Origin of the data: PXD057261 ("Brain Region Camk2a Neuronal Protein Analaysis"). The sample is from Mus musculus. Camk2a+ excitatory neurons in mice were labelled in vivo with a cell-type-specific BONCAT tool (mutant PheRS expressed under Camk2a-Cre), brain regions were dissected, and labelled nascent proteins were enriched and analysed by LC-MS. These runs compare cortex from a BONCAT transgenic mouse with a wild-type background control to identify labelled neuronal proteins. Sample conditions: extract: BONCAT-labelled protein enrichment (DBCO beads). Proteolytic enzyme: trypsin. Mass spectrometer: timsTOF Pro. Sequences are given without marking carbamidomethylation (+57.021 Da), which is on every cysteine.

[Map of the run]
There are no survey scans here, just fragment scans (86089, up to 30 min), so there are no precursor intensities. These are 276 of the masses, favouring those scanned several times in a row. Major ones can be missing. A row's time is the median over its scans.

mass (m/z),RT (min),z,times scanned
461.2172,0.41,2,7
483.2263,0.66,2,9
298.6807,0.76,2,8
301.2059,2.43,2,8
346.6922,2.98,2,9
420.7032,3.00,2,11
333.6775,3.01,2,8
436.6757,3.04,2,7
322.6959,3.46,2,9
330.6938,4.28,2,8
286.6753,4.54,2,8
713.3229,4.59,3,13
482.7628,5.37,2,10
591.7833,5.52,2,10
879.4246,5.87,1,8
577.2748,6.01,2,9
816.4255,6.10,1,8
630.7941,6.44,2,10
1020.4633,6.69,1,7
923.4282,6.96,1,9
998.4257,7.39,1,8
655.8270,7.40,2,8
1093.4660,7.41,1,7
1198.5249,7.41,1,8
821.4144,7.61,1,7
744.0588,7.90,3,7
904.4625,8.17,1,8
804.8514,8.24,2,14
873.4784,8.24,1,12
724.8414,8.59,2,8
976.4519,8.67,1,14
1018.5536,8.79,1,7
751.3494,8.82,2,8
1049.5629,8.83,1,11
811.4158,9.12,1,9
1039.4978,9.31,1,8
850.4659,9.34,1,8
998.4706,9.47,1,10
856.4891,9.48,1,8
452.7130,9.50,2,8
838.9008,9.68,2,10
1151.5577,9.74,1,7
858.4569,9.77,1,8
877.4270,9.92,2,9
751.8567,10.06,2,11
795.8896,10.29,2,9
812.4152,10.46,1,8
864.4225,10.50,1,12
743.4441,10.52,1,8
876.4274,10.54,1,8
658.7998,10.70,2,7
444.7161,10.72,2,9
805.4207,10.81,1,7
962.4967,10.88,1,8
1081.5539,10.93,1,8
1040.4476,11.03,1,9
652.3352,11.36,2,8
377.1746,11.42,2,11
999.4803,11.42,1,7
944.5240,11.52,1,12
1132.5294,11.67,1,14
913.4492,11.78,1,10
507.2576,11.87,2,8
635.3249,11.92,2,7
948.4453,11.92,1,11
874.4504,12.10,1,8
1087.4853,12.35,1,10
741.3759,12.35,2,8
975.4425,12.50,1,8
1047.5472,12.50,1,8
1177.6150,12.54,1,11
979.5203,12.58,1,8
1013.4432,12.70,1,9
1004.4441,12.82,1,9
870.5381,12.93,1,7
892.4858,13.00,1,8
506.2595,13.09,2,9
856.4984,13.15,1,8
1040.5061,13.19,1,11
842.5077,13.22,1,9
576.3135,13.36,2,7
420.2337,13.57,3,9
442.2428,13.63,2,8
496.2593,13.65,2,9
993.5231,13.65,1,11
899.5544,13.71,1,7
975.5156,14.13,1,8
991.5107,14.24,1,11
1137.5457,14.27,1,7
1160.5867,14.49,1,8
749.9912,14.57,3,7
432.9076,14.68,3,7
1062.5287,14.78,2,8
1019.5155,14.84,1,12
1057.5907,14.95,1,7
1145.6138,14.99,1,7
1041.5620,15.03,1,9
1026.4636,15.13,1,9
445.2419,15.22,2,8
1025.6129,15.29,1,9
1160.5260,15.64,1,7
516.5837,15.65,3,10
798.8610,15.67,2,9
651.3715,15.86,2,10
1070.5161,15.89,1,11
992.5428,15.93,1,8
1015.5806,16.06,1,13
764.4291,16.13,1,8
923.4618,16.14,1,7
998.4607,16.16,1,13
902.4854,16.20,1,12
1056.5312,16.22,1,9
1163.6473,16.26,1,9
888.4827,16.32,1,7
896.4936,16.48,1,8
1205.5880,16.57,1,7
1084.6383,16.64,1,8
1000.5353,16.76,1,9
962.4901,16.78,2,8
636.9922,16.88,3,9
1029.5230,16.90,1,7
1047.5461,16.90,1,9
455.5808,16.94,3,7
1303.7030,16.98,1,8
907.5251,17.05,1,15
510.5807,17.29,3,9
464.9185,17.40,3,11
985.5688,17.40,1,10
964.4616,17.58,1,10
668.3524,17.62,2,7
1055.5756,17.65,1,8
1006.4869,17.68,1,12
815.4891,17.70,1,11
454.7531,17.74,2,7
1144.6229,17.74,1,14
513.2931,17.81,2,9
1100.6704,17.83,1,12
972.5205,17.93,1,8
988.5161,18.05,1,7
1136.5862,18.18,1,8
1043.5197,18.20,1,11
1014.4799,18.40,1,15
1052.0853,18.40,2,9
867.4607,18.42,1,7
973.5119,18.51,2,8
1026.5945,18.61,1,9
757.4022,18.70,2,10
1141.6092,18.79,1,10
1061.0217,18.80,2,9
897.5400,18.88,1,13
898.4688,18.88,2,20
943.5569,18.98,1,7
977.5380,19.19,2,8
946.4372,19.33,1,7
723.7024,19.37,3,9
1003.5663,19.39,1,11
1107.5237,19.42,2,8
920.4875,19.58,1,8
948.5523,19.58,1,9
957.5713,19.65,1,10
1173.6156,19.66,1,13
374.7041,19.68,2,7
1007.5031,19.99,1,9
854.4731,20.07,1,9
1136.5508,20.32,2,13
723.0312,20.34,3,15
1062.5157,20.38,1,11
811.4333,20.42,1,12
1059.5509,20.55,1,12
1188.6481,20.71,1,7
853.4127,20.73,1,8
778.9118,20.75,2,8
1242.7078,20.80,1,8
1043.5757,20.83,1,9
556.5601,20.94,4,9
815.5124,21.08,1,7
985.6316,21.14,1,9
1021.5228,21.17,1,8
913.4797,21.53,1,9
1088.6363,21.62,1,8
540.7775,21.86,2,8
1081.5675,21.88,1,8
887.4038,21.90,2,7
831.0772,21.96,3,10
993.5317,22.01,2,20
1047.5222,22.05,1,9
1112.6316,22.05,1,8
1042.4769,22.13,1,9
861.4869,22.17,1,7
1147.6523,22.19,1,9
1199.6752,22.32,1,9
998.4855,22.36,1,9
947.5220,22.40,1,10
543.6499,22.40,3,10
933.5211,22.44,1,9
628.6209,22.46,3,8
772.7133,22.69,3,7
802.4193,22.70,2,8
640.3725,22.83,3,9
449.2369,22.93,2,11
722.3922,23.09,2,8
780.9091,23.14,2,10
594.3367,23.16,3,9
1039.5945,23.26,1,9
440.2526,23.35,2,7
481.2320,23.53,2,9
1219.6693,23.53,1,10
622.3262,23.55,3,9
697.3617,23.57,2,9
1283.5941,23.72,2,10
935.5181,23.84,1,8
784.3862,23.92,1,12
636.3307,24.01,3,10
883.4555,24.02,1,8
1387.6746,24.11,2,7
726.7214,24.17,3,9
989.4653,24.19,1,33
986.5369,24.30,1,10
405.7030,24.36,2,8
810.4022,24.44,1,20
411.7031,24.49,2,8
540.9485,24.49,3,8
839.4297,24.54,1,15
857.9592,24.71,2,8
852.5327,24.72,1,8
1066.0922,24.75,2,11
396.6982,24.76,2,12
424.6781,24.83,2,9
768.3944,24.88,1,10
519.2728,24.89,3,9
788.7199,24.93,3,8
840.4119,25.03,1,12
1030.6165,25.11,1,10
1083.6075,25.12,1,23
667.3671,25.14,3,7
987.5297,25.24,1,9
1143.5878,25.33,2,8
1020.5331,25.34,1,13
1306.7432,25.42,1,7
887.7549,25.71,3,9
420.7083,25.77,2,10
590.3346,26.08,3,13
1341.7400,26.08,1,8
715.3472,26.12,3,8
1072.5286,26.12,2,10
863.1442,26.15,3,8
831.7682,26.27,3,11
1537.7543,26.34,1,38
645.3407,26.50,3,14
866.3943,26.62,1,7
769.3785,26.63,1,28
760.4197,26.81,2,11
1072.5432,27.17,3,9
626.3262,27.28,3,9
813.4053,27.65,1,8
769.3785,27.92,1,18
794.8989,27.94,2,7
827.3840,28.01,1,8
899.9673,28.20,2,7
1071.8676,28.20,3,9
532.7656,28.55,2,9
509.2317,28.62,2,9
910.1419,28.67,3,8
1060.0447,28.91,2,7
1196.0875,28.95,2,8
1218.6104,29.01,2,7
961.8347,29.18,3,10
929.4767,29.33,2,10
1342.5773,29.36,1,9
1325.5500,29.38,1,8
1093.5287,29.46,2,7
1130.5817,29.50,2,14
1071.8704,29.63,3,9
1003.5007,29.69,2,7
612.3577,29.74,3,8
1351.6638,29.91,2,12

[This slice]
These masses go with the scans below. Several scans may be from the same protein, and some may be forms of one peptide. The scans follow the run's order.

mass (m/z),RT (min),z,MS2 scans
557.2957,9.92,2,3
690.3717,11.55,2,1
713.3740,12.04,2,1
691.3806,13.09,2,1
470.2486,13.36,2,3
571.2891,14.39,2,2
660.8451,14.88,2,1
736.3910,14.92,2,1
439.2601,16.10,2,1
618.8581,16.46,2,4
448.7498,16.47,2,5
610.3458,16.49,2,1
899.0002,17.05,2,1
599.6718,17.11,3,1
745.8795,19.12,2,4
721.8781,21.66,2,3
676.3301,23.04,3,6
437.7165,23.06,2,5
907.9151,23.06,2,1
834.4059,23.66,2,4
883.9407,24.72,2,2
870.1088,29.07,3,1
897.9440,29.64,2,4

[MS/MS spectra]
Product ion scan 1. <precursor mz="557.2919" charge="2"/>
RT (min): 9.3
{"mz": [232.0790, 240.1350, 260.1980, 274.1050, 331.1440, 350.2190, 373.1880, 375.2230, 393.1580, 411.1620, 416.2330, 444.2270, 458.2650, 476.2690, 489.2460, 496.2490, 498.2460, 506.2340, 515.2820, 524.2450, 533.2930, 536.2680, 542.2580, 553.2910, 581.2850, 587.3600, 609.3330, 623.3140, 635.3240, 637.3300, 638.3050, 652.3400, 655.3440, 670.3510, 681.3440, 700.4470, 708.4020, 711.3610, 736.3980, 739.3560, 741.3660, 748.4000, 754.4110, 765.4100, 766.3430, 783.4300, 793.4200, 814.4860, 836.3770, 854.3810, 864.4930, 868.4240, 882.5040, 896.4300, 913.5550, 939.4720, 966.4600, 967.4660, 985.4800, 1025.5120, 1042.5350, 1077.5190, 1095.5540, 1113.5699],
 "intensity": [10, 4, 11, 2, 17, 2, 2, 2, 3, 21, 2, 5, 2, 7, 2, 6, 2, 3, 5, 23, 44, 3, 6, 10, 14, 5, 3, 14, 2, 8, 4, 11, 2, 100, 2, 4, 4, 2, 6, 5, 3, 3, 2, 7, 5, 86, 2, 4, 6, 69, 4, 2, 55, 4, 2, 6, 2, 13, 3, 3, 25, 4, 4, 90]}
Fragment annotation: 260.20 -> y2 | 375.22 -> y3 | 476.27 -> y4 | 533.29 -> y5 | 670.35 -> y6 | 783.43 -> y7 | 882.50 -> y8 | 1042.54 -> y9 | 331.14 -> b3 | 444.23 -> b4 | 581.29 -> b5 | 638.31 -> b6 | 739.36 -> b7 | 854.38 -> b8 | 967.47 -> b9 | 458.27 -> y4-H2O | 515.28 -> y5-H2O | 652.34 -> y6-H2O | 864.49 -> y8-H2O | 1025.51 -> y9-NH3 | 836.38 -> b8-H2O | 416.23 -> a4 | 553.29 -> a5 | 711.36 -> a7 | 939.47 -> a9 | 1113.57 -> prec | 274.11 -> internal GTD | 350.22 -> internal VIH | 373.19 -> internal CVI | 411.16 -> internal HGTD
Best candidate: ACVIHGTDLK
Confidence: 99%
Protein: Sodium/potassium-transporting ATPase subunit alpha-3 (Atp1a3, Q6PIC6)

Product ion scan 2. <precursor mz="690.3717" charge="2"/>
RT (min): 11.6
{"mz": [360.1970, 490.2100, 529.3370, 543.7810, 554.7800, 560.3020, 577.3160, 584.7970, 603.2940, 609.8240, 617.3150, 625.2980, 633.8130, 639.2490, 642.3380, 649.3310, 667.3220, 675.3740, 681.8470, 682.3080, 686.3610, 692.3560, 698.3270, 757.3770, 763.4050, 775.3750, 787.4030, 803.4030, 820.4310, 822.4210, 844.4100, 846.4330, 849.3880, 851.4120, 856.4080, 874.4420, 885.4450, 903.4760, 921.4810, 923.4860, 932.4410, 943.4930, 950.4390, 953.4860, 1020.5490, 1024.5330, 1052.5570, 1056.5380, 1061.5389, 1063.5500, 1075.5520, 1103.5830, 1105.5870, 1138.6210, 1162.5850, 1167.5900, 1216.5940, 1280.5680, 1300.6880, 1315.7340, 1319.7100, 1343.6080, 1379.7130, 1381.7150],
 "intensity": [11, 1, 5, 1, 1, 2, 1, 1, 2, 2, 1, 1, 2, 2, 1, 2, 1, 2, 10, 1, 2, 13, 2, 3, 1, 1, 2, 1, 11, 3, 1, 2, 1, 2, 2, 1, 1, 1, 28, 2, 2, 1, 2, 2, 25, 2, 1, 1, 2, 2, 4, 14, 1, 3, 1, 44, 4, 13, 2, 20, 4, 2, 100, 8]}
Fragment annotation: 529.34 -> y5 | 763.41 -> y7 | 820.43 -> y8 | 921.48 -> y9 | 1020.55 -> y10 | 1167.59 -> y11 | 360.20 -> b3 | 560.30 -> b5 | 851.41 -> b8 | 1061.54 -> b10 | 1162.59 -> b11 | 617.32 -> b12^2+ | 803.40 -> y8-NH3 | 903.48 -> y9-H2O | 1103.58 -> y11-CH4SO | 681.85 -> prec-NH3^2+
Best candidate: VIM[Oxidation]VTGD[Dehydrated]HPITAK
Confidence: 85%
Alternatives: something else 15%
Protein: Sodium/potassium-transporting ATPase subunit alpha-3 (Atp1a3, Q6PIC6) (or a close relative)

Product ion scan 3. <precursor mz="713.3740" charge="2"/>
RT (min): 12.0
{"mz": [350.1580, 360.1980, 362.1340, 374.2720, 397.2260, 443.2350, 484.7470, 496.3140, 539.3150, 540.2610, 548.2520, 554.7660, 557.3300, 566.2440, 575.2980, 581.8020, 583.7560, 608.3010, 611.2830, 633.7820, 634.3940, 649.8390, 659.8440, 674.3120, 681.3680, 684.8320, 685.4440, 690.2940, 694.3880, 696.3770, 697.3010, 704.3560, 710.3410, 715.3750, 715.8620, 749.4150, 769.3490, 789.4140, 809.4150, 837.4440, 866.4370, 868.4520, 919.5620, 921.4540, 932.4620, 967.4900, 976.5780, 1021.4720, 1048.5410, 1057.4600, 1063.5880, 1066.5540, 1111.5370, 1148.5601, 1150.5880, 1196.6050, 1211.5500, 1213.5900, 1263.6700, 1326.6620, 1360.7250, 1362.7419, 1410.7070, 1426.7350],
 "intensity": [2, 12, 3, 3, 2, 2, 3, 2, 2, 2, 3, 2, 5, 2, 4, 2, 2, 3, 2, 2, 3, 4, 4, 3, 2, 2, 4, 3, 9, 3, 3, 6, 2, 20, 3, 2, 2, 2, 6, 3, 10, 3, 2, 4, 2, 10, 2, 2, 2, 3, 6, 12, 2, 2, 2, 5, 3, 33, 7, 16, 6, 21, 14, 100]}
Relative to scan 2, the neutral mass is about 46.00 Da heavier. The peaks in common include that scan's b3. Shifted by that mass: scan 2's y7 to 809.42, y8 to 866.44, y9 to 967.49, y10 to 1066.55, y11 to 1213.59.
Fragment annotation: 557.33 -> y5 | 694.39 -> y6 | 809.42 -> y7 | 866.44 -> y8 | 967.49 -> y9 | 1066.55 -> y10 | 1213.59 -> y11 | 1326.66 -> y12 | 360.20 -> b3 | 539.32 -> y5-H2O | 1048.54 -> y10-H2O | 496.31 -> b5-CH4SO
Best candidate: VIM[Oxidation]VTGDHPIT[Formyl]AK
Confidence: 55%
Alternatives: VIM[Oxidation]VTGDHPITAK[Formyl] 35%; something else 10%
The doubt is over which residue is modified.
Protein: Sodium/potassium-transporting ATPase subunit alpha-3 (Atp1a3, Q6PIC6) (or a close relative)

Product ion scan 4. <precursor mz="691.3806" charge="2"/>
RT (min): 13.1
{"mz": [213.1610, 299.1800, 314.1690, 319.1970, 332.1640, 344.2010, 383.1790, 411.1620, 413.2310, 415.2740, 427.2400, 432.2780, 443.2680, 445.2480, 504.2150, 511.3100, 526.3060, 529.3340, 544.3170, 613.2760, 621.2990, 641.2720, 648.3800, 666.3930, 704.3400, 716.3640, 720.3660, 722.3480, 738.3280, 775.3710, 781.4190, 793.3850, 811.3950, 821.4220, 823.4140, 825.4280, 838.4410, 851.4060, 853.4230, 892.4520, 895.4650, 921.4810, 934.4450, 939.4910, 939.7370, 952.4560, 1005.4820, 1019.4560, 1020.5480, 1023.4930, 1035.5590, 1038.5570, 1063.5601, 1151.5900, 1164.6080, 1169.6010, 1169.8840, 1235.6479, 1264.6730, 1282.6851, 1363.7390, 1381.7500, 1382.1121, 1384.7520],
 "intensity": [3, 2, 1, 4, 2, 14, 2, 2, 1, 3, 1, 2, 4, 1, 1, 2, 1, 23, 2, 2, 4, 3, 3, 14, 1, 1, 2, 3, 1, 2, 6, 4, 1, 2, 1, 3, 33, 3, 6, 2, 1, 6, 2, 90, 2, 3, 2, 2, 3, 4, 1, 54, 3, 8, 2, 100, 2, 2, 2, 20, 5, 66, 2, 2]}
Against scan 2, this peptide measures about 2.02 Da heavier. Recurring here: scan 2's y5. Shifted by that mass: scan 2's b8 to 853.42, b10 to 1063.56, b11 to 1164.61, y11 to 1169.60.
Fragment annotation: 319.20 -> y3 | 432.28 -> y4 | 529.33 -> y5 | 666.39 -> y6 | 781.42 -> y7 | 838.44 -> y8 | 939.49 -> y9 | 1038.56 -> y10 | 1169.60 -> y11 | 1282.69 -> y12 | 213.16 -> b2 | 344.20 -> b3 | 443.27 -> b4 | 544.32 -> b5 | 716.36 -> b7 | 853.42 -> b8 | 1063.56 -> b10 | 1164.61 -> b11 | 1235.65 -> b12 | 648.38 -> y6-H2O | 821.42 -> y8-NH3 | 921.48 -> y9-H2O | 1020.55 -> y10-H2O | 1151.59 -> y11-H2O | 1264.67 -> y12-H2O | 526.31 -> b5-H2O | 415.27 -> a4 | 825.43 -> a8 | 1035.56 -> a10 | 1381.75 -> prec | 332.16 -> internal MVT | 411.16 -> internal TGDH | 445.25 -> internal IMVT
Best candidate: VIMVTGDHPITAK
Confidence: 99%
Protein: Sodium/potassium-transporting ATPase subunit alpha-3 (Atp1a3, Q6PIC6) (or a close relative)

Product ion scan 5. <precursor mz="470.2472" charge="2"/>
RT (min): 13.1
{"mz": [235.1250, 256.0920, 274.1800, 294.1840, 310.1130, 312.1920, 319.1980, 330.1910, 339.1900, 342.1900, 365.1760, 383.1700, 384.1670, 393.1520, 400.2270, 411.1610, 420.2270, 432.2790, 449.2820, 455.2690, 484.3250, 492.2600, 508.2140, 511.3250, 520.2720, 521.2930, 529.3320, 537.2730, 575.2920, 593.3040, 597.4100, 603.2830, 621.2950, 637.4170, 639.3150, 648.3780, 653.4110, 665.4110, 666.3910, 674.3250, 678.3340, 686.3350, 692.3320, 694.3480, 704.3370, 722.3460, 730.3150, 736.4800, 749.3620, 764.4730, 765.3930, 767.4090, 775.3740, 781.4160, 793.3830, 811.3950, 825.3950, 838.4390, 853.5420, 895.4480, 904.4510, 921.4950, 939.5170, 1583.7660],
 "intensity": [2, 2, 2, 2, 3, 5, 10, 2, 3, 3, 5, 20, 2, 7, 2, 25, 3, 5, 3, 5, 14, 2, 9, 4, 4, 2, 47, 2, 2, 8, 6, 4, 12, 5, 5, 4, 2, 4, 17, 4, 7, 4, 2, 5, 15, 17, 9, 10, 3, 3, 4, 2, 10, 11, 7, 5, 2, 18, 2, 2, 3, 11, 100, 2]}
Against scan 4, this peptide measures about 442.27 Da lighter. Recurring here: that scan's y3, y4, y5, y6, y7 and y8. Moved by the same mass: that scan's b8 to 411.16 (b4 here), b10 to 621.30 (b6 here), b11 to 722.35 (b7 here), b12 to 793.38 (b8 here).
Fragment annotation: 319.20 -> y3 | 432.28 -> y4 | 529.33 -> y5 | 666.39 -> y6 | 781.42 -> y7 | 838.44 -> y8 | 411.16 -> b4 | 508.21 -> b5 | 621.30 -> b6 | 722.35 -> b7 | 793.38 -> b8 | 511.33 -> y5-H2O | 648.38 -> y6-H2O | 256.09 -> b3-H2O | 393.15 -> b4-H2O | 603.28 -> b6-H2O | 704.34 -> b7-H2O | 775.37 -> b8-H2O | 593.30 -> a6 | 694.35 -> a7 | 310.11 -> internal GDH | 312.19 -> internal PIT
Best candidate: TGDHPITAK
Confidence: 99%
Protein: Sodium/potassium-transporting ATPase subunit alpha-3 (Atp1a3, Q6PIC6) (or a close relative)

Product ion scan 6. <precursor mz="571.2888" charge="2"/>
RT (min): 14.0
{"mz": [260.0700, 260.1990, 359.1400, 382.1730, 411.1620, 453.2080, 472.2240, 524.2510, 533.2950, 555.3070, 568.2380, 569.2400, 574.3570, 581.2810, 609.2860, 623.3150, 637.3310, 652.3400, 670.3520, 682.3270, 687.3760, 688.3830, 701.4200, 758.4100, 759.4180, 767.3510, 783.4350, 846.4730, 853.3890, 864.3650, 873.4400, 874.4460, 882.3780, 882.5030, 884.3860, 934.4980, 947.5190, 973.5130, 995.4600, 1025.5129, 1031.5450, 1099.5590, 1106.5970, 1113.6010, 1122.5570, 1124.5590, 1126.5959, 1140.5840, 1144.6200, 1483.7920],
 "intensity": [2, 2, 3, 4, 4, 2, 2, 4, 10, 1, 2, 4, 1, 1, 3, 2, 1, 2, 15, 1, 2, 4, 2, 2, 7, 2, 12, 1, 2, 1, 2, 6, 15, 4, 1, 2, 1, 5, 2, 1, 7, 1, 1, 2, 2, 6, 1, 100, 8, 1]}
Against scan 1, this peptide measures about 27.99 Da heavier. The peaks in common include that scan's y2, y5, y6, y7 and y8. Moved by the same mass: scan 1's b3 to 359.14, b4 to 472.22, b5 to 609.29, b7 to 767.35, b8 to 882.38.
Fragment annotation: 260.20 -> y2 | 533.30 -> y5 | 670.35 -> y6 | 783.44 -> y7 | 882.50 -> y8 | 260.07 -> b2 | 359.14 -> b3 | 472.22 -> b4 | 609.29 -> b5 | 767.35 -> b7 | 882.38 -> b8 | 995.46 -> b9 | 652.34 -> y6-H2O | 1025.51 -> y9-NH3 | 864.37 -> b8-H2O | 411.16 -> internal HGTD
Best candidate: [Formyl]-ACVIHGTDLK
Confidence: 85%
Alternatives: something else 15%
Protein: Sodium/potassium-transporting ATPase subunit alpha-3 (Atp1a3, Q6PIC6)

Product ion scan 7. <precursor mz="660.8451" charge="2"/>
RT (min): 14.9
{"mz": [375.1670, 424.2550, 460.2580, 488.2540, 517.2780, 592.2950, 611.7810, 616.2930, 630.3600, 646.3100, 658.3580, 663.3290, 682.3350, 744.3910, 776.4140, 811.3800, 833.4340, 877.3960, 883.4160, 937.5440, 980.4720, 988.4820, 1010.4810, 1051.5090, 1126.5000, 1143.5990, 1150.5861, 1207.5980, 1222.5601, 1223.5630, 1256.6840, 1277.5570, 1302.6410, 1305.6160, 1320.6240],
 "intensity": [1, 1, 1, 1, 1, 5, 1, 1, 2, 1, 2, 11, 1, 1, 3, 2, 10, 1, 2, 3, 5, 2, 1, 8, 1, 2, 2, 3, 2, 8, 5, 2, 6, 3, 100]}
Fragment annotation: 592.30 -> y6 | 663.33 -> y7 | 776.41 -> y8 | 833.43 -> y9 | 980.47 -> y10 | 1051.51 -> y11 | 1150.59 -> y12 | 1207.60 -> y13 | 488.25 -> b5 | 658.36 -> b7 | 988.48 -> b11 | 646.31 -> y7-NH3 | 1143.60 -> y13-CH4SO | 424.26 -> b5-CH4SO | 460.26 -> a5 | 630.36 -> a7 | 375.17 -> internal GVAM[Oxidation]
Best candidate: IGVAM[Oxidation]GIAGSDVSK
Confidence: 99%
Protein: Sodium/potassium-transporting ATPase subunit alpha-3 (Atp1a3, Q6PIC6)

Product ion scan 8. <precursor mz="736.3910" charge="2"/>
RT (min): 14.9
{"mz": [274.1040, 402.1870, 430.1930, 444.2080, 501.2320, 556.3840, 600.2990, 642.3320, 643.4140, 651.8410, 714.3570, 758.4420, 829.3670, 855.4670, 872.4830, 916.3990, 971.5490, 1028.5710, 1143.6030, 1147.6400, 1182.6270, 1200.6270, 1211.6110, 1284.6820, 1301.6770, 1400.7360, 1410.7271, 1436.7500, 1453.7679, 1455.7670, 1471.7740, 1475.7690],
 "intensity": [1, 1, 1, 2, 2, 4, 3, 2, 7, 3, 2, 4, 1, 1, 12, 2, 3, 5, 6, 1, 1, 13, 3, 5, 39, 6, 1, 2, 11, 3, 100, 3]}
Fragment annotation: 556.38 -> y5 | 643.41 -> y6 | 758.44 -> y7 | 872.48 -> y8 | 971.55 -> y9 | 1028.57 -> y10 | 1143.60 -> y11 | 1200.63 -> y12 | 1301.68 -> y13 | 1400.74 -> y14 | 444.21 -> b5 | 501.23 -> b6 | 600.30 -> b7 | 829.37 -> b9 | 916.40 -> b10 | 855.47 -> y8-NH3 | 1182.63 -> y12-H2O | 642.33 -> y13-H2O^2+ | 1471.77 -> prec | 274.10 -> internal TGD
Best candidate: AVTGDGVNDSPALKK
Confidence: 99%
Protein: Sodium/potassium-transporting ATPase subunit alpha-3 (Atp1a3, Q6PIC6) (or a close relative)

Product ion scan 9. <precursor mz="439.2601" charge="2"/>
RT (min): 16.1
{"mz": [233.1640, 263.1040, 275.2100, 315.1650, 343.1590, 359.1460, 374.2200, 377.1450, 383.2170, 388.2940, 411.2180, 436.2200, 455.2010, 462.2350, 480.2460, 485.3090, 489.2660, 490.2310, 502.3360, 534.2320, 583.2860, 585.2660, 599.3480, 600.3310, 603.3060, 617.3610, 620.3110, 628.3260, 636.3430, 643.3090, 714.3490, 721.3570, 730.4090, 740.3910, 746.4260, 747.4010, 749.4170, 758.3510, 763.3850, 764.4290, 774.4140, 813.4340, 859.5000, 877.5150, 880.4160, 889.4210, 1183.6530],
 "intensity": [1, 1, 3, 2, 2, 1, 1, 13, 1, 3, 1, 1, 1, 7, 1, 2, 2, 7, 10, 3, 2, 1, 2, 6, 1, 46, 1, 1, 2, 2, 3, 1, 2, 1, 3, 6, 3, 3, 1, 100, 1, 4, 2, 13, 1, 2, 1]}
Fragment annotation: 275.21 -> y2 | 388.29 -> y3 | 502.34 -> y4 | 617.36 -> y5 | 764.43 -> y6 | 490.23 -> b4 | 603.31 -> b5 | 485.31 -> y4-NH3 | 599.35 -> y5-H2O | 600.33 -> y5-NH3 | 746.43 -> y6-H2O | 747.40 -> y6-NH3 | 233.16 -> a2 | 462.24 -> a4 | 877.52 -> prec | 263.10 -> internal FD | 377.15 -> internal FDN
Best candidate: IFDNLKK
Confidence: 99%
Protein: Sodium/potassium-transporting ATPase subunit alpha-3 (Atp1a3, Q6PIC6) (or a close relative)

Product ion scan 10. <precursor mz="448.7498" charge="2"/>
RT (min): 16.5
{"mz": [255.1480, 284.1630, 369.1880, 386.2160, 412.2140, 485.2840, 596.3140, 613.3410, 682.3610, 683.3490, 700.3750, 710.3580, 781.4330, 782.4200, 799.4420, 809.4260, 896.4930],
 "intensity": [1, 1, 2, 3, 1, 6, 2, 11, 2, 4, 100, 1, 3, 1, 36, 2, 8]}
Fragment annotation: 386.22 -> y3 | 485.28 -> y4 | 613.34 -> y5 | 700.38 -> y6 | 799.44 -> y7 | 284.16 -> b3 | 412.21 -> b4 | 255.15 -> y2-NH3 | 369.19 -> y3-NH3 | 596.31 -> y5-NH3 | 682.36 -> y6-H2O | 683.35 -> y6-NH3 | 781.43 -> y7-H2O | 782.42 -> y7-NH3 | 896.49 -> prec
Best candidate: PVSQVNPR
Confidence: 99%
Protein: Sodium/potassium-transporting ATPase subunit alpha-3 (Atp1a3, Q6PIC6) (or a close relative)

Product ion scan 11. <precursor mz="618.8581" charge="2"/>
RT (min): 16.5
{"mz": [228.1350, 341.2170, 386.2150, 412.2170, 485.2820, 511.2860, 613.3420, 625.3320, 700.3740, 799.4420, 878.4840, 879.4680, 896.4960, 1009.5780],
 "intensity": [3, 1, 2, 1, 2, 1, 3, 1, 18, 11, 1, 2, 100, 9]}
Against scan 10, the neutral mass is about 340.22 Da heavier. The peaks in common include scan 10's y3, y4, y5, y6 and y7.
Fragment annotation: 386.22 -> y3 | 485.28 -> y4 | 613.34 -> y5 | 700.37 -> y6 | 799.44 -> y7 | 896.50 -> y8 | 1009.58 -> y9 | 228.14 -> b2 | 341.22 -> b3 | 878.48 -> y8-H2O | 879.47 -> y8-NH3 | 412.22 -> internal PVSQ | 511.29 -> internal PVSQV | 625.33 -> internal PVSQVN
Best candidate: LNIPVSQVNPR
Confidence: 99%
Protein: Sodium/potassium-transporting ATPase subunit alpha-3 (Atp1a3, Q6PIC6) (or a close relative)

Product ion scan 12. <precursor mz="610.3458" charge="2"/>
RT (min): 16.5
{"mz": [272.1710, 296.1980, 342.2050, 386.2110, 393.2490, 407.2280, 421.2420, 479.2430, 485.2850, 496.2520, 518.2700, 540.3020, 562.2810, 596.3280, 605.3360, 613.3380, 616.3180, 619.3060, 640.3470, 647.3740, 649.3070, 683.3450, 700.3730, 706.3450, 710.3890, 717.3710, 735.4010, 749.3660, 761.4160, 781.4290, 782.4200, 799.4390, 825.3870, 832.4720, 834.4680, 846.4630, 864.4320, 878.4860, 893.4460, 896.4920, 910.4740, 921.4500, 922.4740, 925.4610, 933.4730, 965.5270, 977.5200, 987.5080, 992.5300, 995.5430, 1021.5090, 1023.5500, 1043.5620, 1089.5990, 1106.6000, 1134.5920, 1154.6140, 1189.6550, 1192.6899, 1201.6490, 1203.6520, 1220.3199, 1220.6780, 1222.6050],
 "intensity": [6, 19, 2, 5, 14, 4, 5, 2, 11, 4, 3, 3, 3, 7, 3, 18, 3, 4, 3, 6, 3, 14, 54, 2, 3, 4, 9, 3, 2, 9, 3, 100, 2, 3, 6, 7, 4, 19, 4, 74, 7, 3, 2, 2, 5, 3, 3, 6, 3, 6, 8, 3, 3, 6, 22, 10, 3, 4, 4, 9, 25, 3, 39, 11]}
Relative to scan 11, this peptide measures about 17.02 Da lighter. The peaks in common include that scan's y3, y4, y5, y6, y7 and y8.
Fragment annotation: 272.17 -> y2 | 386.21 -> y3 | 485.29 -> y4 | 613.34 -> y5 | 700.37 -> y6 | 799.44 -> y7 | 896.49 -> y8 | 1106.60 -> y10 | 421.24 -> b4 | 735.40 -> b7 | 834.47 -> b8 | 683.35 -> y6-NH3 | 781.43 -> y7-H2O | 782.42 -> y7-NH3 | 878.49 -> y8-H2O | 296.20 -> a3 | 393.25 -> a4 | 407.23 -> internal N[Ammonia-loss]IPV
Best candidate: LN[Ammonia-loss]IPVSQVNPR
Confidence: 75%
Alternatives: something else 25%
Protein: Sodium/potassium-transporting ATPase subunit alpha-3 (Atp1a3, Q6PIC6) (or a close relative), if the peptide is right

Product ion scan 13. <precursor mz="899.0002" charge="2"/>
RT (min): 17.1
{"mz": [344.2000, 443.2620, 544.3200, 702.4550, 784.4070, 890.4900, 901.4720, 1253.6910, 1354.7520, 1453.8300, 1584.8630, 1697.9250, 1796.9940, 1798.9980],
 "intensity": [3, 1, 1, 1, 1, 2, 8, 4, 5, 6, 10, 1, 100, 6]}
Fragment annotation: -
Best candidate: no reliable match

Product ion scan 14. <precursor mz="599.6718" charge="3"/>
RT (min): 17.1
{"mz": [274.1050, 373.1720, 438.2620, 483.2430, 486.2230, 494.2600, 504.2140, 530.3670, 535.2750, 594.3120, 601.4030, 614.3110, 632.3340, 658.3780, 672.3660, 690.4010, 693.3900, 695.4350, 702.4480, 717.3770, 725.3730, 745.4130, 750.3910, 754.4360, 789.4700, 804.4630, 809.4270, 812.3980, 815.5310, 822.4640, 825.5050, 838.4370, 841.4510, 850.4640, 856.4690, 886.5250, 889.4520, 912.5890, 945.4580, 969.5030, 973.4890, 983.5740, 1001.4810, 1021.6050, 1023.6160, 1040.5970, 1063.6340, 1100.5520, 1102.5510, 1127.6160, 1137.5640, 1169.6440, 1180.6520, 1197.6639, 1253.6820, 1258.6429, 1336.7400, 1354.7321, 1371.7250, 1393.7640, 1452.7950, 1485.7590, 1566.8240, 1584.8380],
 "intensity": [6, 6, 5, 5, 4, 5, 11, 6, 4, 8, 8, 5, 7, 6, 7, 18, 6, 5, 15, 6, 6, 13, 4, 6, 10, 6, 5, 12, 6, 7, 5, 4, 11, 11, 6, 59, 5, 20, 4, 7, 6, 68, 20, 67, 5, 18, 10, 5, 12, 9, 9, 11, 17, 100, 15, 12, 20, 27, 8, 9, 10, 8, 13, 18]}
Fragment annotation: 530.37 -> y5 | 601.40 -> y6 | 702.45 -> y7 | 815.53 -> y8 | 912.59 -> y9 | 1180.65 -> y11 | 1584.84 -> y15 | 1566.82 -> y15-H2O | 725.37 -> b14-NH3^2+
Best candidate: VIM[Oxidation]VTGDH[Oxidation]PITAKAIAK
Confidence: 30%
Alternatives: VIMVTGDH[Oxidation]P[Oxidation]ITAKAIAK 5%; something else 65%
The doubt is over which residue is modified.
Protein: Sodium/potassium-transporting ATPase subunit alpha-3 (Atp1a3, Q6PIC6) (or a close relative), if the peptide is right

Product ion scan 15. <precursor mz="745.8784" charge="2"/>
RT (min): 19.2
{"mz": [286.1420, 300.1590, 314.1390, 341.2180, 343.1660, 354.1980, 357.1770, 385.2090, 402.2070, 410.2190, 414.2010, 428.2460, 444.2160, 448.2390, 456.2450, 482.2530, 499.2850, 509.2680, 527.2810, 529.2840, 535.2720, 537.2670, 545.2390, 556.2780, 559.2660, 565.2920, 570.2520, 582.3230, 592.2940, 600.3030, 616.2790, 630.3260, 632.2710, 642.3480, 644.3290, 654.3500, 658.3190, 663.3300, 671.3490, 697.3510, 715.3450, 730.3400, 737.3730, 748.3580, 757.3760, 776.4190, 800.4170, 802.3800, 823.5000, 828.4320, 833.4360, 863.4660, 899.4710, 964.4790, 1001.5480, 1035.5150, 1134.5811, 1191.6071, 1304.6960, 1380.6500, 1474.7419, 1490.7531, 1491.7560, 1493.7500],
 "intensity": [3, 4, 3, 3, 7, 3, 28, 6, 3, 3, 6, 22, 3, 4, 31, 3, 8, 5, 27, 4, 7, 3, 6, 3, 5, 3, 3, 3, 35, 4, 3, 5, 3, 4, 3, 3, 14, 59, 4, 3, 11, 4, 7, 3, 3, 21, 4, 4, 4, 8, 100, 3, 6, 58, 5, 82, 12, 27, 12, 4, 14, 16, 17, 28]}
Against scan 7, the neutral mass is about 170.07 Da heavier. The peaks in common include scan 7's y6, y7, y8 and y9. Shifted by that mass: scan 7's b5 to 658.32 (b7 here), b7 to 828.43 (b9 here).
Fragment annotation: 448.24 -> y4 | 535.27 -> y5 | 592.29 -> y6 | 663.33 -> y7 | 776.42 -> y8 | 833.44 -> y9 | 964.48 -> y10 | 1035.52 -> y11 | 1134.58 -> y12 | 1191.61 -> y13 | 1304.70 -> y14 | 300.16 -> b3 | 357.18 -> b4 | 456.25 -> b5 | 527.28 -> b6 | 658.32 -> b7 | 715.35 -> b8 | 828.43 -> b9 | 899.47 -> b10 | 644.33 -> y14-NH3^2+ | 509.27 -> b6-H2O | 499.29 -> a6 | 630.33 -> a7 | 737.37 -> prec-NH3^2+ | 1490.75 -> prec | 286.14 -> internal DIG | 341.22 -> internal IGVA | 385.21 -> internal DIGV | 1491.76 -> prec iso1
Best candidate: ADIGVAMGIAGSDVSK
Confidence: 99%
Protein: Sodium/potassium-transporting ATPase subunit alpha-3 (Atp1a3, Q6PIC6)

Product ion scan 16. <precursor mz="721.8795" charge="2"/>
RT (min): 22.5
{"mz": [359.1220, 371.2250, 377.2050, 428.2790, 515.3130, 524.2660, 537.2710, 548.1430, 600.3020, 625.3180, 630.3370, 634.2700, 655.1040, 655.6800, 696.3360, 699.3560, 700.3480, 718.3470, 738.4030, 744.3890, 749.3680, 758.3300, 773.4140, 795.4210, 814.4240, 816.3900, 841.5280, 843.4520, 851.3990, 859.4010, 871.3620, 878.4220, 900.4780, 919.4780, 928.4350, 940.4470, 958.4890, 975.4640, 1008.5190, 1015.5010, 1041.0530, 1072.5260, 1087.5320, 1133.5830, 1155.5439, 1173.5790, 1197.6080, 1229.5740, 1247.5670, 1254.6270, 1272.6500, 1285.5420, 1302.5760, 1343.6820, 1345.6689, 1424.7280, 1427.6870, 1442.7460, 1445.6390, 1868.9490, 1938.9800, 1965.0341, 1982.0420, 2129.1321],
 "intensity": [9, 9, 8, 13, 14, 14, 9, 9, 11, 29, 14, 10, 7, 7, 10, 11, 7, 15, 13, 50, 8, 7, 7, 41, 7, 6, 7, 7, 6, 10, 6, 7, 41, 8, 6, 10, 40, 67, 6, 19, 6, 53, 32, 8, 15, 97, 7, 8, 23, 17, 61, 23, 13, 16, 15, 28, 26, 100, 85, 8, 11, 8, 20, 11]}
Fragment annotation: 428.28 -> y4 | 515.31 -> y5 | 630.34 -> y6 | 744.39 -> y7 | 843.45 -> y8 | 900.48 -> y9 | 1015.50 -> y10 | 1072.53 -> y11 | 1173.58 -> y12 | 1272.65 -> y13 | 1343.68 -> y14 | 371.23 -> b4 | 600.30 -> b7 | 699.36 -> b8 | 928.44 -> b10 | 1155.54 -> y12-H2O | 1254.63 -> y13-H2O | 1442.75 -> prec
Best candidate: VAVTGDGVNDSPALK
Confidence: 99%
Protein: Sodium/potassium-transporting ATPase subunit alpha-3 (Atp1a3, Q6PIC6) (or a close relative)

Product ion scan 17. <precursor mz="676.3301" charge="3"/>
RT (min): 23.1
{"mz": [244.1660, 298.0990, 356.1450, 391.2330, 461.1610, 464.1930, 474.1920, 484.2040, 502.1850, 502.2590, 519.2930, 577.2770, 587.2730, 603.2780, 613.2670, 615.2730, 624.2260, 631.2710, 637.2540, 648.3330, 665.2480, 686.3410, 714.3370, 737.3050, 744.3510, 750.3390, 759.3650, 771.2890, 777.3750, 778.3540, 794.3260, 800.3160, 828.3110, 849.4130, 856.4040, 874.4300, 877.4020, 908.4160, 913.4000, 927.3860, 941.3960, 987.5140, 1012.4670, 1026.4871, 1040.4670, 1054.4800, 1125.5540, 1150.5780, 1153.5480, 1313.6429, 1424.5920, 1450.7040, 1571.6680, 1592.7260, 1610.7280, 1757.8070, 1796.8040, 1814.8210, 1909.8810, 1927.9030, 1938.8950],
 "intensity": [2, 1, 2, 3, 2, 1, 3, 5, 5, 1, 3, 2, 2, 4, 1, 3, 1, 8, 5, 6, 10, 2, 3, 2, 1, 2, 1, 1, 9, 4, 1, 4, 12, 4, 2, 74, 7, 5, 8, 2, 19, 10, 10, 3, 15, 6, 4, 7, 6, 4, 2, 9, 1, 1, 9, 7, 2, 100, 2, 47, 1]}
Fragment annotation: 244.17 -> y2 | 391.23 -> y3 | 519.29 -> y4 | 648.33 -> y5 | 777.38 -> y6 | 874.43 -> y7 | 987.51 -> y8 | 1150.58 -> y9 | 1313.64 -> y10 | 1450.70 -> y11 | 1610.73 -> y12 | 1757.81 -> y13 | 1814.82 -> y14 | 1927.90 -> y15 | 577.28 -> b5 | 714.34 -> b6 | 877.40 -> b7 | 1040.47 -> b8 | 1153.55 -> b9 | 502.26 -> y4-NH3 | 759.37 -> y6-H2O | 1592.73 -> y12-H2O | 1796.80 -> y14-H2O | 1909.88 -> y15-H2O | 686.34 -> a6 | 849.41 -> a7 | 1012.47 -> a8 | 1125.55 -> a9 | 298.10 -> internal CH | 356.15 -> internal PEE | 461.16 -> internal CHY | 464.19 -> internal HYY | 484.20 -> internal PEEQ | 502.19 -> internal GFCH | 624.23 -> internal CHYY | 631.27 -> internal PEEQF
Best candidate: VLGFCHYYLPEEQFPK
Confidence: 99%
Protein: Sodium/potassium-transporting ATPase subunit alpha-3 (Atp1a3, Q6PIC6)

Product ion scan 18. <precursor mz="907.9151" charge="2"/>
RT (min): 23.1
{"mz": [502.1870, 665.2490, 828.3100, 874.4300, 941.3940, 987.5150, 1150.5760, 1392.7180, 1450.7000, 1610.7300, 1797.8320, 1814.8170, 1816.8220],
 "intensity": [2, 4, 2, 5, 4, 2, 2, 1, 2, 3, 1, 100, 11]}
Relative to scan 17, the neutral mass is about 212.15 Da lighter. The peaks in common include that scan's y7, y8, y9, y11 and y12. Shifted by that mass: that scan's b6 to 502.19 (b4 here), b7 to 665.25 (b5 here), b8 to 828.31 (b6 here), b9 to 941.39 (b7 here).
Fragment annotation: 874.43 -> y7 | 987.52 -> y8 | 1150.58 -> y9 | 1450.70 -> y11 | 1610.73 -> y12 | 502.19 -> b4 | 665.25 -> b5 | 828.31 -> b6 | 941.39 -> b7 | 1814.82 -> prec
Best candidate: GFCHYYLPEEQFPK
Confidence: 90%
Protein: Sodium/potassium-transporting ATPase subunit alpha-3 (Atp1a3, Q6PIC6)

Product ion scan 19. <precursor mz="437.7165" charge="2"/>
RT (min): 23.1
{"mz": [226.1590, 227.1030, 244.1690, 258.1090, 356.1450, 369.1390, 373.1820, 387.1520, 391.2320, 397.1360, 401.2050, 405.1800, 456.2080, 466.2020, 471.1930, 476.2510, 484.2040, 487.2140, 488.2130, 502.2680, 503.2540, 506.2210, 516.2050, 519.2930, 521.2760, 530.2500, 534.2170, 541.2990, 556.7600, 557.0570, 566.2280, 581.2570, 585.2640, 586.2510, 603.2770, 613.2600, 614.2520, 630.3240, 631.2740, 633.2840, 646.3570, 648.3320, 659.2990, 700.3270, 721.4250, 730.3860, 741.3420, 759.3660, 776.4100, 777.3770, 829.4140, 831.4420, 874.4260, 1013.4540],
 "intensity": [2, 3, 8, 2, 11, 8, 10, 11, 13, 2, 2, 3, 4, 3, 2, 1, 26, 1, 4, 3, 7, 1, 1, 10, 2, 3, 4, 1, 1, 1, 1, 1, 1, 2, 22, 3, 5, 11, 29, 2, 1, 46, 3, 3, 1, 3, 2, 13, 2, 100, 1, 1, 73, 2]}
Compared with scan 17, this peptide measures about 1152.55 Da lighter. Recurring here: that scan's y2, y3, y4, y5 and y6.
Fragment annotation: 244.17 -> y2 | 391.23 -> y3 | 519.29 -> y4 | 648.33 -> y5 | 777.38 -> y6 | 227.10 -> b2 | 356.15 -> b3 | 484.20 -> b4 | 631.27 -> b5 | 502.27 -> y4-NH3 | 630.32 -> y5-H2O | 759.37 -> y6-H2O | 613.26 -> b5-H2O | 614.25 -> b5-NH3 | 456.21 -> a4 | 603.28 -> a5 | 874.43 -> prec | 258.11 -> internal EQ | 369.14 -> internal EEQ-H2O | 387.15 -> internal EEQ | 405.18 -> internal EQF | 534.22 -> internal EEQF
Best candidate: PEEQFPK
Confidence: 99%
Protein: Sodium/potassium-transporting ATPase subunit alpha-3 (Atp1a3, Q6PIC6)

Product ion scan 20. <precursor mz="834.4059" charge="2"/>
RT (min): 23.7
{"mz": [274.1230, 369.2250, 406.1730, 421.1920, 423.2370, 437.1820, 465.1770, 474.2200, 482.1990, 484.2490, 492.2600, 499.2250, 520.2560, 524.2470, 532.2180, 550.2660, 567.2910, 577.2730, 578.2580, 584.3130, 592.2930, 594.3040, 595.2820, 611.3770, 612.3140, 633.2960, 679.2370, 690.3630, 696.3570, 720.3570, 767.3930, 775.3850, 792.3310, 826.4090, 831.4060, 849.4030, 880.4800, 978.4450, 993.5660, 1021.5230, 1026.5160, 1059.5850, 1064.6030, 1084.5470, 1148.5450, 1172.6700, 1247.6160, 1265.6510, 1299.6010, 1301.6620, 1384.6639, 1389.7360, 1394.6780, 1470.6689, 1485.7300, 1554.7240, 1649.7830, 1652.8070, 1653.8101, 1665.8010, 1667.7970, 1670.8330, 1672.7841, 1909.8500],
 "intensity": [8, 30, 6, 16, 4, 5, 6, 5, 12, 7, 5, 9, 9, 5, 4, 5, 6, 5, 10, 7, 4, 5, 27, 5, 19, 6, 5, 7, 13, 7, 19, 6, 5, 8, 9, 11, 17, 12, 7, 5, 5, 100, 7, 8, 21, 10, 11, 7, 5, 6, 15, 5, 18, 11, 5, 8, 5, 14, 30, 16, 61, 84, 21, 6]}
Fragment annotation: 369.23 -> y3 | 484.25 -> y4 | 831.41 -> y7 | 978.45 -> y8 | 1148.55 -> y10 | 1247.62 -> y11 | 1394.68 -> y12 | 1554.72 -> y13 | 274.12 -> b2 | 421.19 -> b3 | 520.26 -> b4 | 577.27 -> b5 | 690.36 -> b6 | 1299.60 -> b11 | 1084.55 -> y10-CH4SO | 1667.80 -> prec
Best candidate: LCFVGLM[Oxidation]SM[Oxidation]IDPPR
Confidence: 99%
Protein: Sodium/potassium-transporting ATPase subunit alpha-3 (Atp1a3, Q6PIC6) (or a close relative)

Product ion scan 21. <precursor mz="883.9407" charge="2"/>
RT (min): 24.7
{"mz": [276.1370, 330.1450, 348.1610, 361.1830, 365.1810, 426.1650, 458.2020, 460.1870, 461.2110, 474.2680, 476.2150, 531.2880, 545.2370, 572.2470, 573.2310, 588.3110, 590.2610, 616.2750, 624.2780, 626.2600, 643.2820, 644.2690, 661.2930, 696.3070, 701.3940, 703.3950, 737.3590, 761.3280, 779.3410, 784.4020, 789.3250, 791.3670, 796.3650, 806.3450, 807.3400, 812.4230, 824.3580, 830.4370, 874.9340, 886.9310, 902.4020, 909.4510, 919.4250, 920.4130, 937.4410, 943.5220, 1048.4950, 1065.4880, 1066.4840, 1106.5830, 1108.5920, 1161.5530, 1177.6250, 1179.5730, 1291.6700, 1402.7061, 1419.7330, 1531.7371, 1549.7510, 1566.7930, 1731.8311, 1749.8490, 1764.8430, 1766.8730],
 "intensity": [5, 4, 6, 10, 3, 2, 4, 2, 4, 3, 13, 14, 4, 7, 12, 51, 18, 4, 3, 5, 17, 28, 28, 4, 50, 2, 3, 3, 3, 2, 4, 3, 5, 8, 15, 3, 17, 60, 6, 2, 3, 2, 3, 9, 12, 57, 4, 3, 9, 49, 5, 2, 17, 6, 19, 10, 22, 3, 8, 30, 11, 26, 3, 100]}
Fragment annotation: 361.18 -> y3 | 474.27 -> y4 | 531.29 -> y5 | 588.31 -> y6 | 701.39 -> y7 | 830.44 -> y8 | 943.52 -> y9 | 1106.58 -> y10 | 1177.63 -> y11 | 1291.67 -> y12 | 1419.73 -> y13 | 1566.79 -> y14 | 476.22 -> b4 | 590.26 -> b5 | 661.29 -> b6 | 824.36 -> b7 | 937.44 -> b8 | 1066.48 -> b9 | 1179.57 -> b10 | 812.42 -> y8-H2O | 1402.71 -> y13-NH3 | 1549.75 -> y14-NH3 | 330.15 -> b3-H2O | 458.20 -> b4-H2O | 572.25 -> b5-H2O | 573.23 -> b5-NH3 | 643.28 -> b6-H2O | 644.27 -> b6-NH3 | 806.35 -> b7-H2O | 807.34 -> b7-NH3 | 919.43 -> b8-H2O | 920.41 -> b8-NH3 | 1161.55 -> b10-H2O | 796.37 -> a7 | 909.45 -> a8 | 874.93 -> prec-H2O^2+ | 1766.87 -> prec | 276.14 -> internal FQ
Best candidate: EAFQNAYLELGGLGER
Confidence: 99%
Protein: Sodium/potassium-transporting ATPase subunit alpha-3 (Atp1a3, Q6PIC6)

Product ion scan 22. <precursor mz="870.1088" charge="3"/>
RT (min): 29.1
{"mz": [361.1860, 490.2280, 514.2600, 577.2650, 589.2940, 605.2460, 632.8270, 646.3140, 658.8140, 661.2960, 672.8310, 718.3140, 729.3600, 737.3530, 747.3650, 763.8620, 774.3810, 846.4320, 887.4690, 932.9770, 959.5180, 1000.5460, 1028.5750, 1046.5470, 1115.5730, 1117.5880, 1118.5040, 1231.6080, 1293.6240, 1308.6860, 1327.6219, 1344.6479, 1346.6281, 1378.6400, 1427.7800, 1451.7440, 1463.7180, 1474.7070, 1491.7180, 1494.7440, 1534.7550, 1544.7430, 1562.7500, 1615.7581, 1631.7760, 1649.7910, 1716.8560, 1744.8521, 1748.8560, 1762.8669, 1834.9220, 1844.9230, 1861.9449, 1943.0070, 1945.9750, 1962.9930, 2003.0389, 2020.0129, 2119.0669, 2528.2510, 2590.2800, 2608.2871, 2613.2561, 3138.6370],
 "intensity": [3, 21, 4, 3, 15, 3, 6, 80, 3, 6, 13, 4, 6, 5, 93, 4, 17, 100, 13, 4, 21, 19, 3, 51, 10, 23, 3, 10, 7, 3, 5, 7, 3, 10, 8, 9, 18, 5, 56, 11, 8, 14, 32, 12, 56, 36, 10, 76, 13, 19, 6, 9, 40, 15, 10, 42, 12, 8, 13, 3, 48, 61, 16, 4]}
Fragment annotation: 361.19 -> y3 | 490.23 -> y4 | 589.29 -> y5 | 646.31 -> y6 | 747.37 -> y7 | 846.43 -> y8 | 959.52 -> y9 | 1046.55 -> y10 | 1117.59 -> y11 | 632.83 -> y12^2+ | 1834.92 -> y17 | 514.26 -> b5 | 661.30 -> b6 | 774.38 -> b7 | 887.47 -> b8 | 1000.55 -> b9 | 1115.57 -> b10 | 1344.65 -> b12 | 672.83 -> b12^2+ | 1491.72 -> b13 | 1562.75 -> b14 | 1649.79 -> b15 | 1762.87 -> b16 | 1861.94 -> b17 | 1962.99 -> b18 | 2020.01 -> b19 | 2119.07 -> b20 | 729.36 -> y7-H2O | 1231.61 -> y23-H2O^2+ | 1327.62 -> b12-NH3 | 1474.71 -> b13-NH3 | 737.35 -> b13-H2O^2+ | 1544.74 -> b14-H2O | 1631.78 -> b15-H2O | 1744.85 -> b16-H2O | 1844.92 -> b17-NH3 | 1945.98 -> b18-NH3 | 1463.72 -> a13 | 1534.76 -> a14 | 2608.29 -> prec
Best candidate: KQAADM[Oxidation]ILLDDNFASIVTGVEEGR
Confidence: 99%
Protein: Sodium/potassium-transporting ATPase subunit alpha-3 (Atp1a3, Q6PIC6) (or a close relative)

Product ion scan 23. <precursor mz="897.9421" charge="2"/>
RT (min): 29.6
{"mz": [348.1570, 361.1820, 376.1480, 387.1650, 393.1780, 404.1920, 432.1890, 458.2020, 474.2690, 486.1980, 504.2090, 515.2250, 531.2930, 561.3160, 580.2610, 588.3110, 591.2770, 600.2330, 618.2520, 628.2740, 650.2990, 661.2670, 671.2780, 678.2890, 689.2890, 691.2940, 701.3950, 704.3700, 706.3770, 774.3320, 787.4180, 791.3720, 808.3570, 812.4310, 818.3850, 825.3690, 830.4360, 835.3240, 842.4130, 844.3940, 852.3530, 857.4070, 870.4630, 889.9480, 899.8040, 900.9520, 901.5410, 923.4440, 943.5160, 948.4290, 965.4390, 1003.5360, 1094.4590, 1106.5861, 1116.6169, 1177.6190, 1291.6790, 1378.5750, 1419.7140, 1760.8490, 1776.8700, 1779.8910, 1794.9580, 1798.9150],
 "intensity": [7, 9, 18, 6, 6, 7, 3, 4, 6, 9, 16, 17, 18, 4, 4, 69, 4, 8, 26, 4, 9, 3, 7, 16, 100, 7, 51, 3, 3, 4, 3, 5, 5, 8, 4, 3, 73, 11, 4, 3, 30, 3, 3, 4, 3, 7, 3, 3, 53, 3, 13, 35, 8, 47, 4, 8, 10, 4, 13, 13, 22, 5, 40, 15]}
Relative to scan 21, the neutral mass is about 28.00 Da heavier. Shared peaks include scan 21's y6, y7, y8, y9, y10, y11, y12 and y13. Shifted by that mass: that scan's b4 to 504.21, b5 to 618.25, b6 to 689.29, b7 to 852.35, b8 to 965.44.
Fragment annotation: 361.18 -> y3 | 474.27 -> y4 | 531.29 -> y5 | 588.31 -> y6 | 701.40 -> y7 | 830.44 -> y8 | 943.52 -> y9 | 1106.59 -> y10 | 1177.62 -> y11 | 1291.68 -> y12 | 1419.71 -> y13 | 376.15 -> b3 | 504.21 -> b4 | 618.25 -> b5 | 689.29 -> b6 | 852.35 -> b7 | 965.44 -> b8 | 812.43 -> y8-H2O | 486.20 -> b4-H2O | 600.23 -> b5-H2O | 671.28 -> b6-H2O | 835.32 -> b7-NH3 | 348.16 -> a3
Best candidate: [Formyl]-EAFQNAYLELGGLGER
Confidence: 90%
Protein: Sodium/potassium-transporting ATPase subunit alpha-3 (Atp1a3, Q6PIC6)

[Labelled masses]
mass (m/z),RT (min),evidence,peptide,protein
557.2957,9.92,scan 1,ACVIHGTDLK,Atp1a3
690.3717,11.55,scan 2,VIM[Oxidation]VTGD[Dehydrated]HPITAK,Atp1a3 (or a close relative)
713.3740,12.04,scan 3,VIM[Oxidation]VTGDHPIT[Formyl]AK (site uncertain),Atp1a3 (or a close relative)
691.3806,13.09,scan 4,VIMVTGDHPITAK,Atp1a3 (or a close relative)
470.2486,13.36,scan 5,TGDHPITAK,Atp1a3 (or a close relative)
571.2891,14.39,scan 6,[Formyl]-ACVIHGTDLK,Atp1a3
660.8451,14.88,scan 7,IGVAM[Oxidation]GIAGSDVSK,Atp1a3
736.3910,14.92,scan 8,AVTGDGVNDSPALKK,Atp1a3 (or a close relative)
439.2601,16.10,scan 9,IFDNLKK,Atp1a3 (or a close relative)
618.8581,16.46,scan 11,LNIPVSQVNPR,Atp1a3 (or a close relative)
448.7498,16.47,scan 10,PVSQVNPR,Atp1a3 (or a close relative)
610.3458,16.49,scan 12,LN[Ammonia-loss]IPVSQVNPR (uncertain),"Atp1a3 (or a close relative), if the peptide is right"
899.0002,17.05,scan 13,unknown,-
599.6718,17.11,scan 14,VIM[Oxidation]VTGDH[Oxidation]PITAKAIAK (only a guess),"Atp1a3 (or a close relative), if the peptide is right"
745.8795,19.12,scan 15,ADIGVAMGIAGSDVSK,Atp1a3
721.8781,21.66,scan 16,VAVTGDGVNDSPALK,Atp1a3 (or a close relative)
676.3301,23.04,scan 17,VLGFCHYYLPEEQFPK,Atp1a3
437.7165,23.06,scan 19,PEEQFPK,Atp1a3
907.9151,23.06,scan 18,GFCHYYLPEEQFPK,Atp1a3
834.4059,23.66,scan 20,LCFVGLM[Oxidation]SM[Oxidation]IDPPR,Atp1a3 (or a close relative)
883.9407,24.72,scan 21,EAFQNAYLELGGLGER,Atp1a3
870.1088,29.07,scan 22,KQAADM[Oxidation]ILLDDNFASIVTGVEEGR,Atp1a3 (or a close relative)
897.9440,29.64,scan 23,[Formyl]-EAFQNAYLELGGLGER,Atp1a3

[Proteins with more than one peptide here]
- Scans 1, 2, 3, 4, 5, 6, 7, 8, 9, 10, 11, 15, 16, 17, 18, 19, 20, 21, 22 and 23: 16 peptides of Sodium/potassium-transporting ATPase subunit alpha-3 (Atp1a3, Q6PIC6). These scans cover residues 526-557, 573-586, 603-615, 638-648, 652-661, 702-756 and 758-764 of its 1013 residues. 9 of the peptides could also come from a close relative. Scans 12 and 14 may belong here too.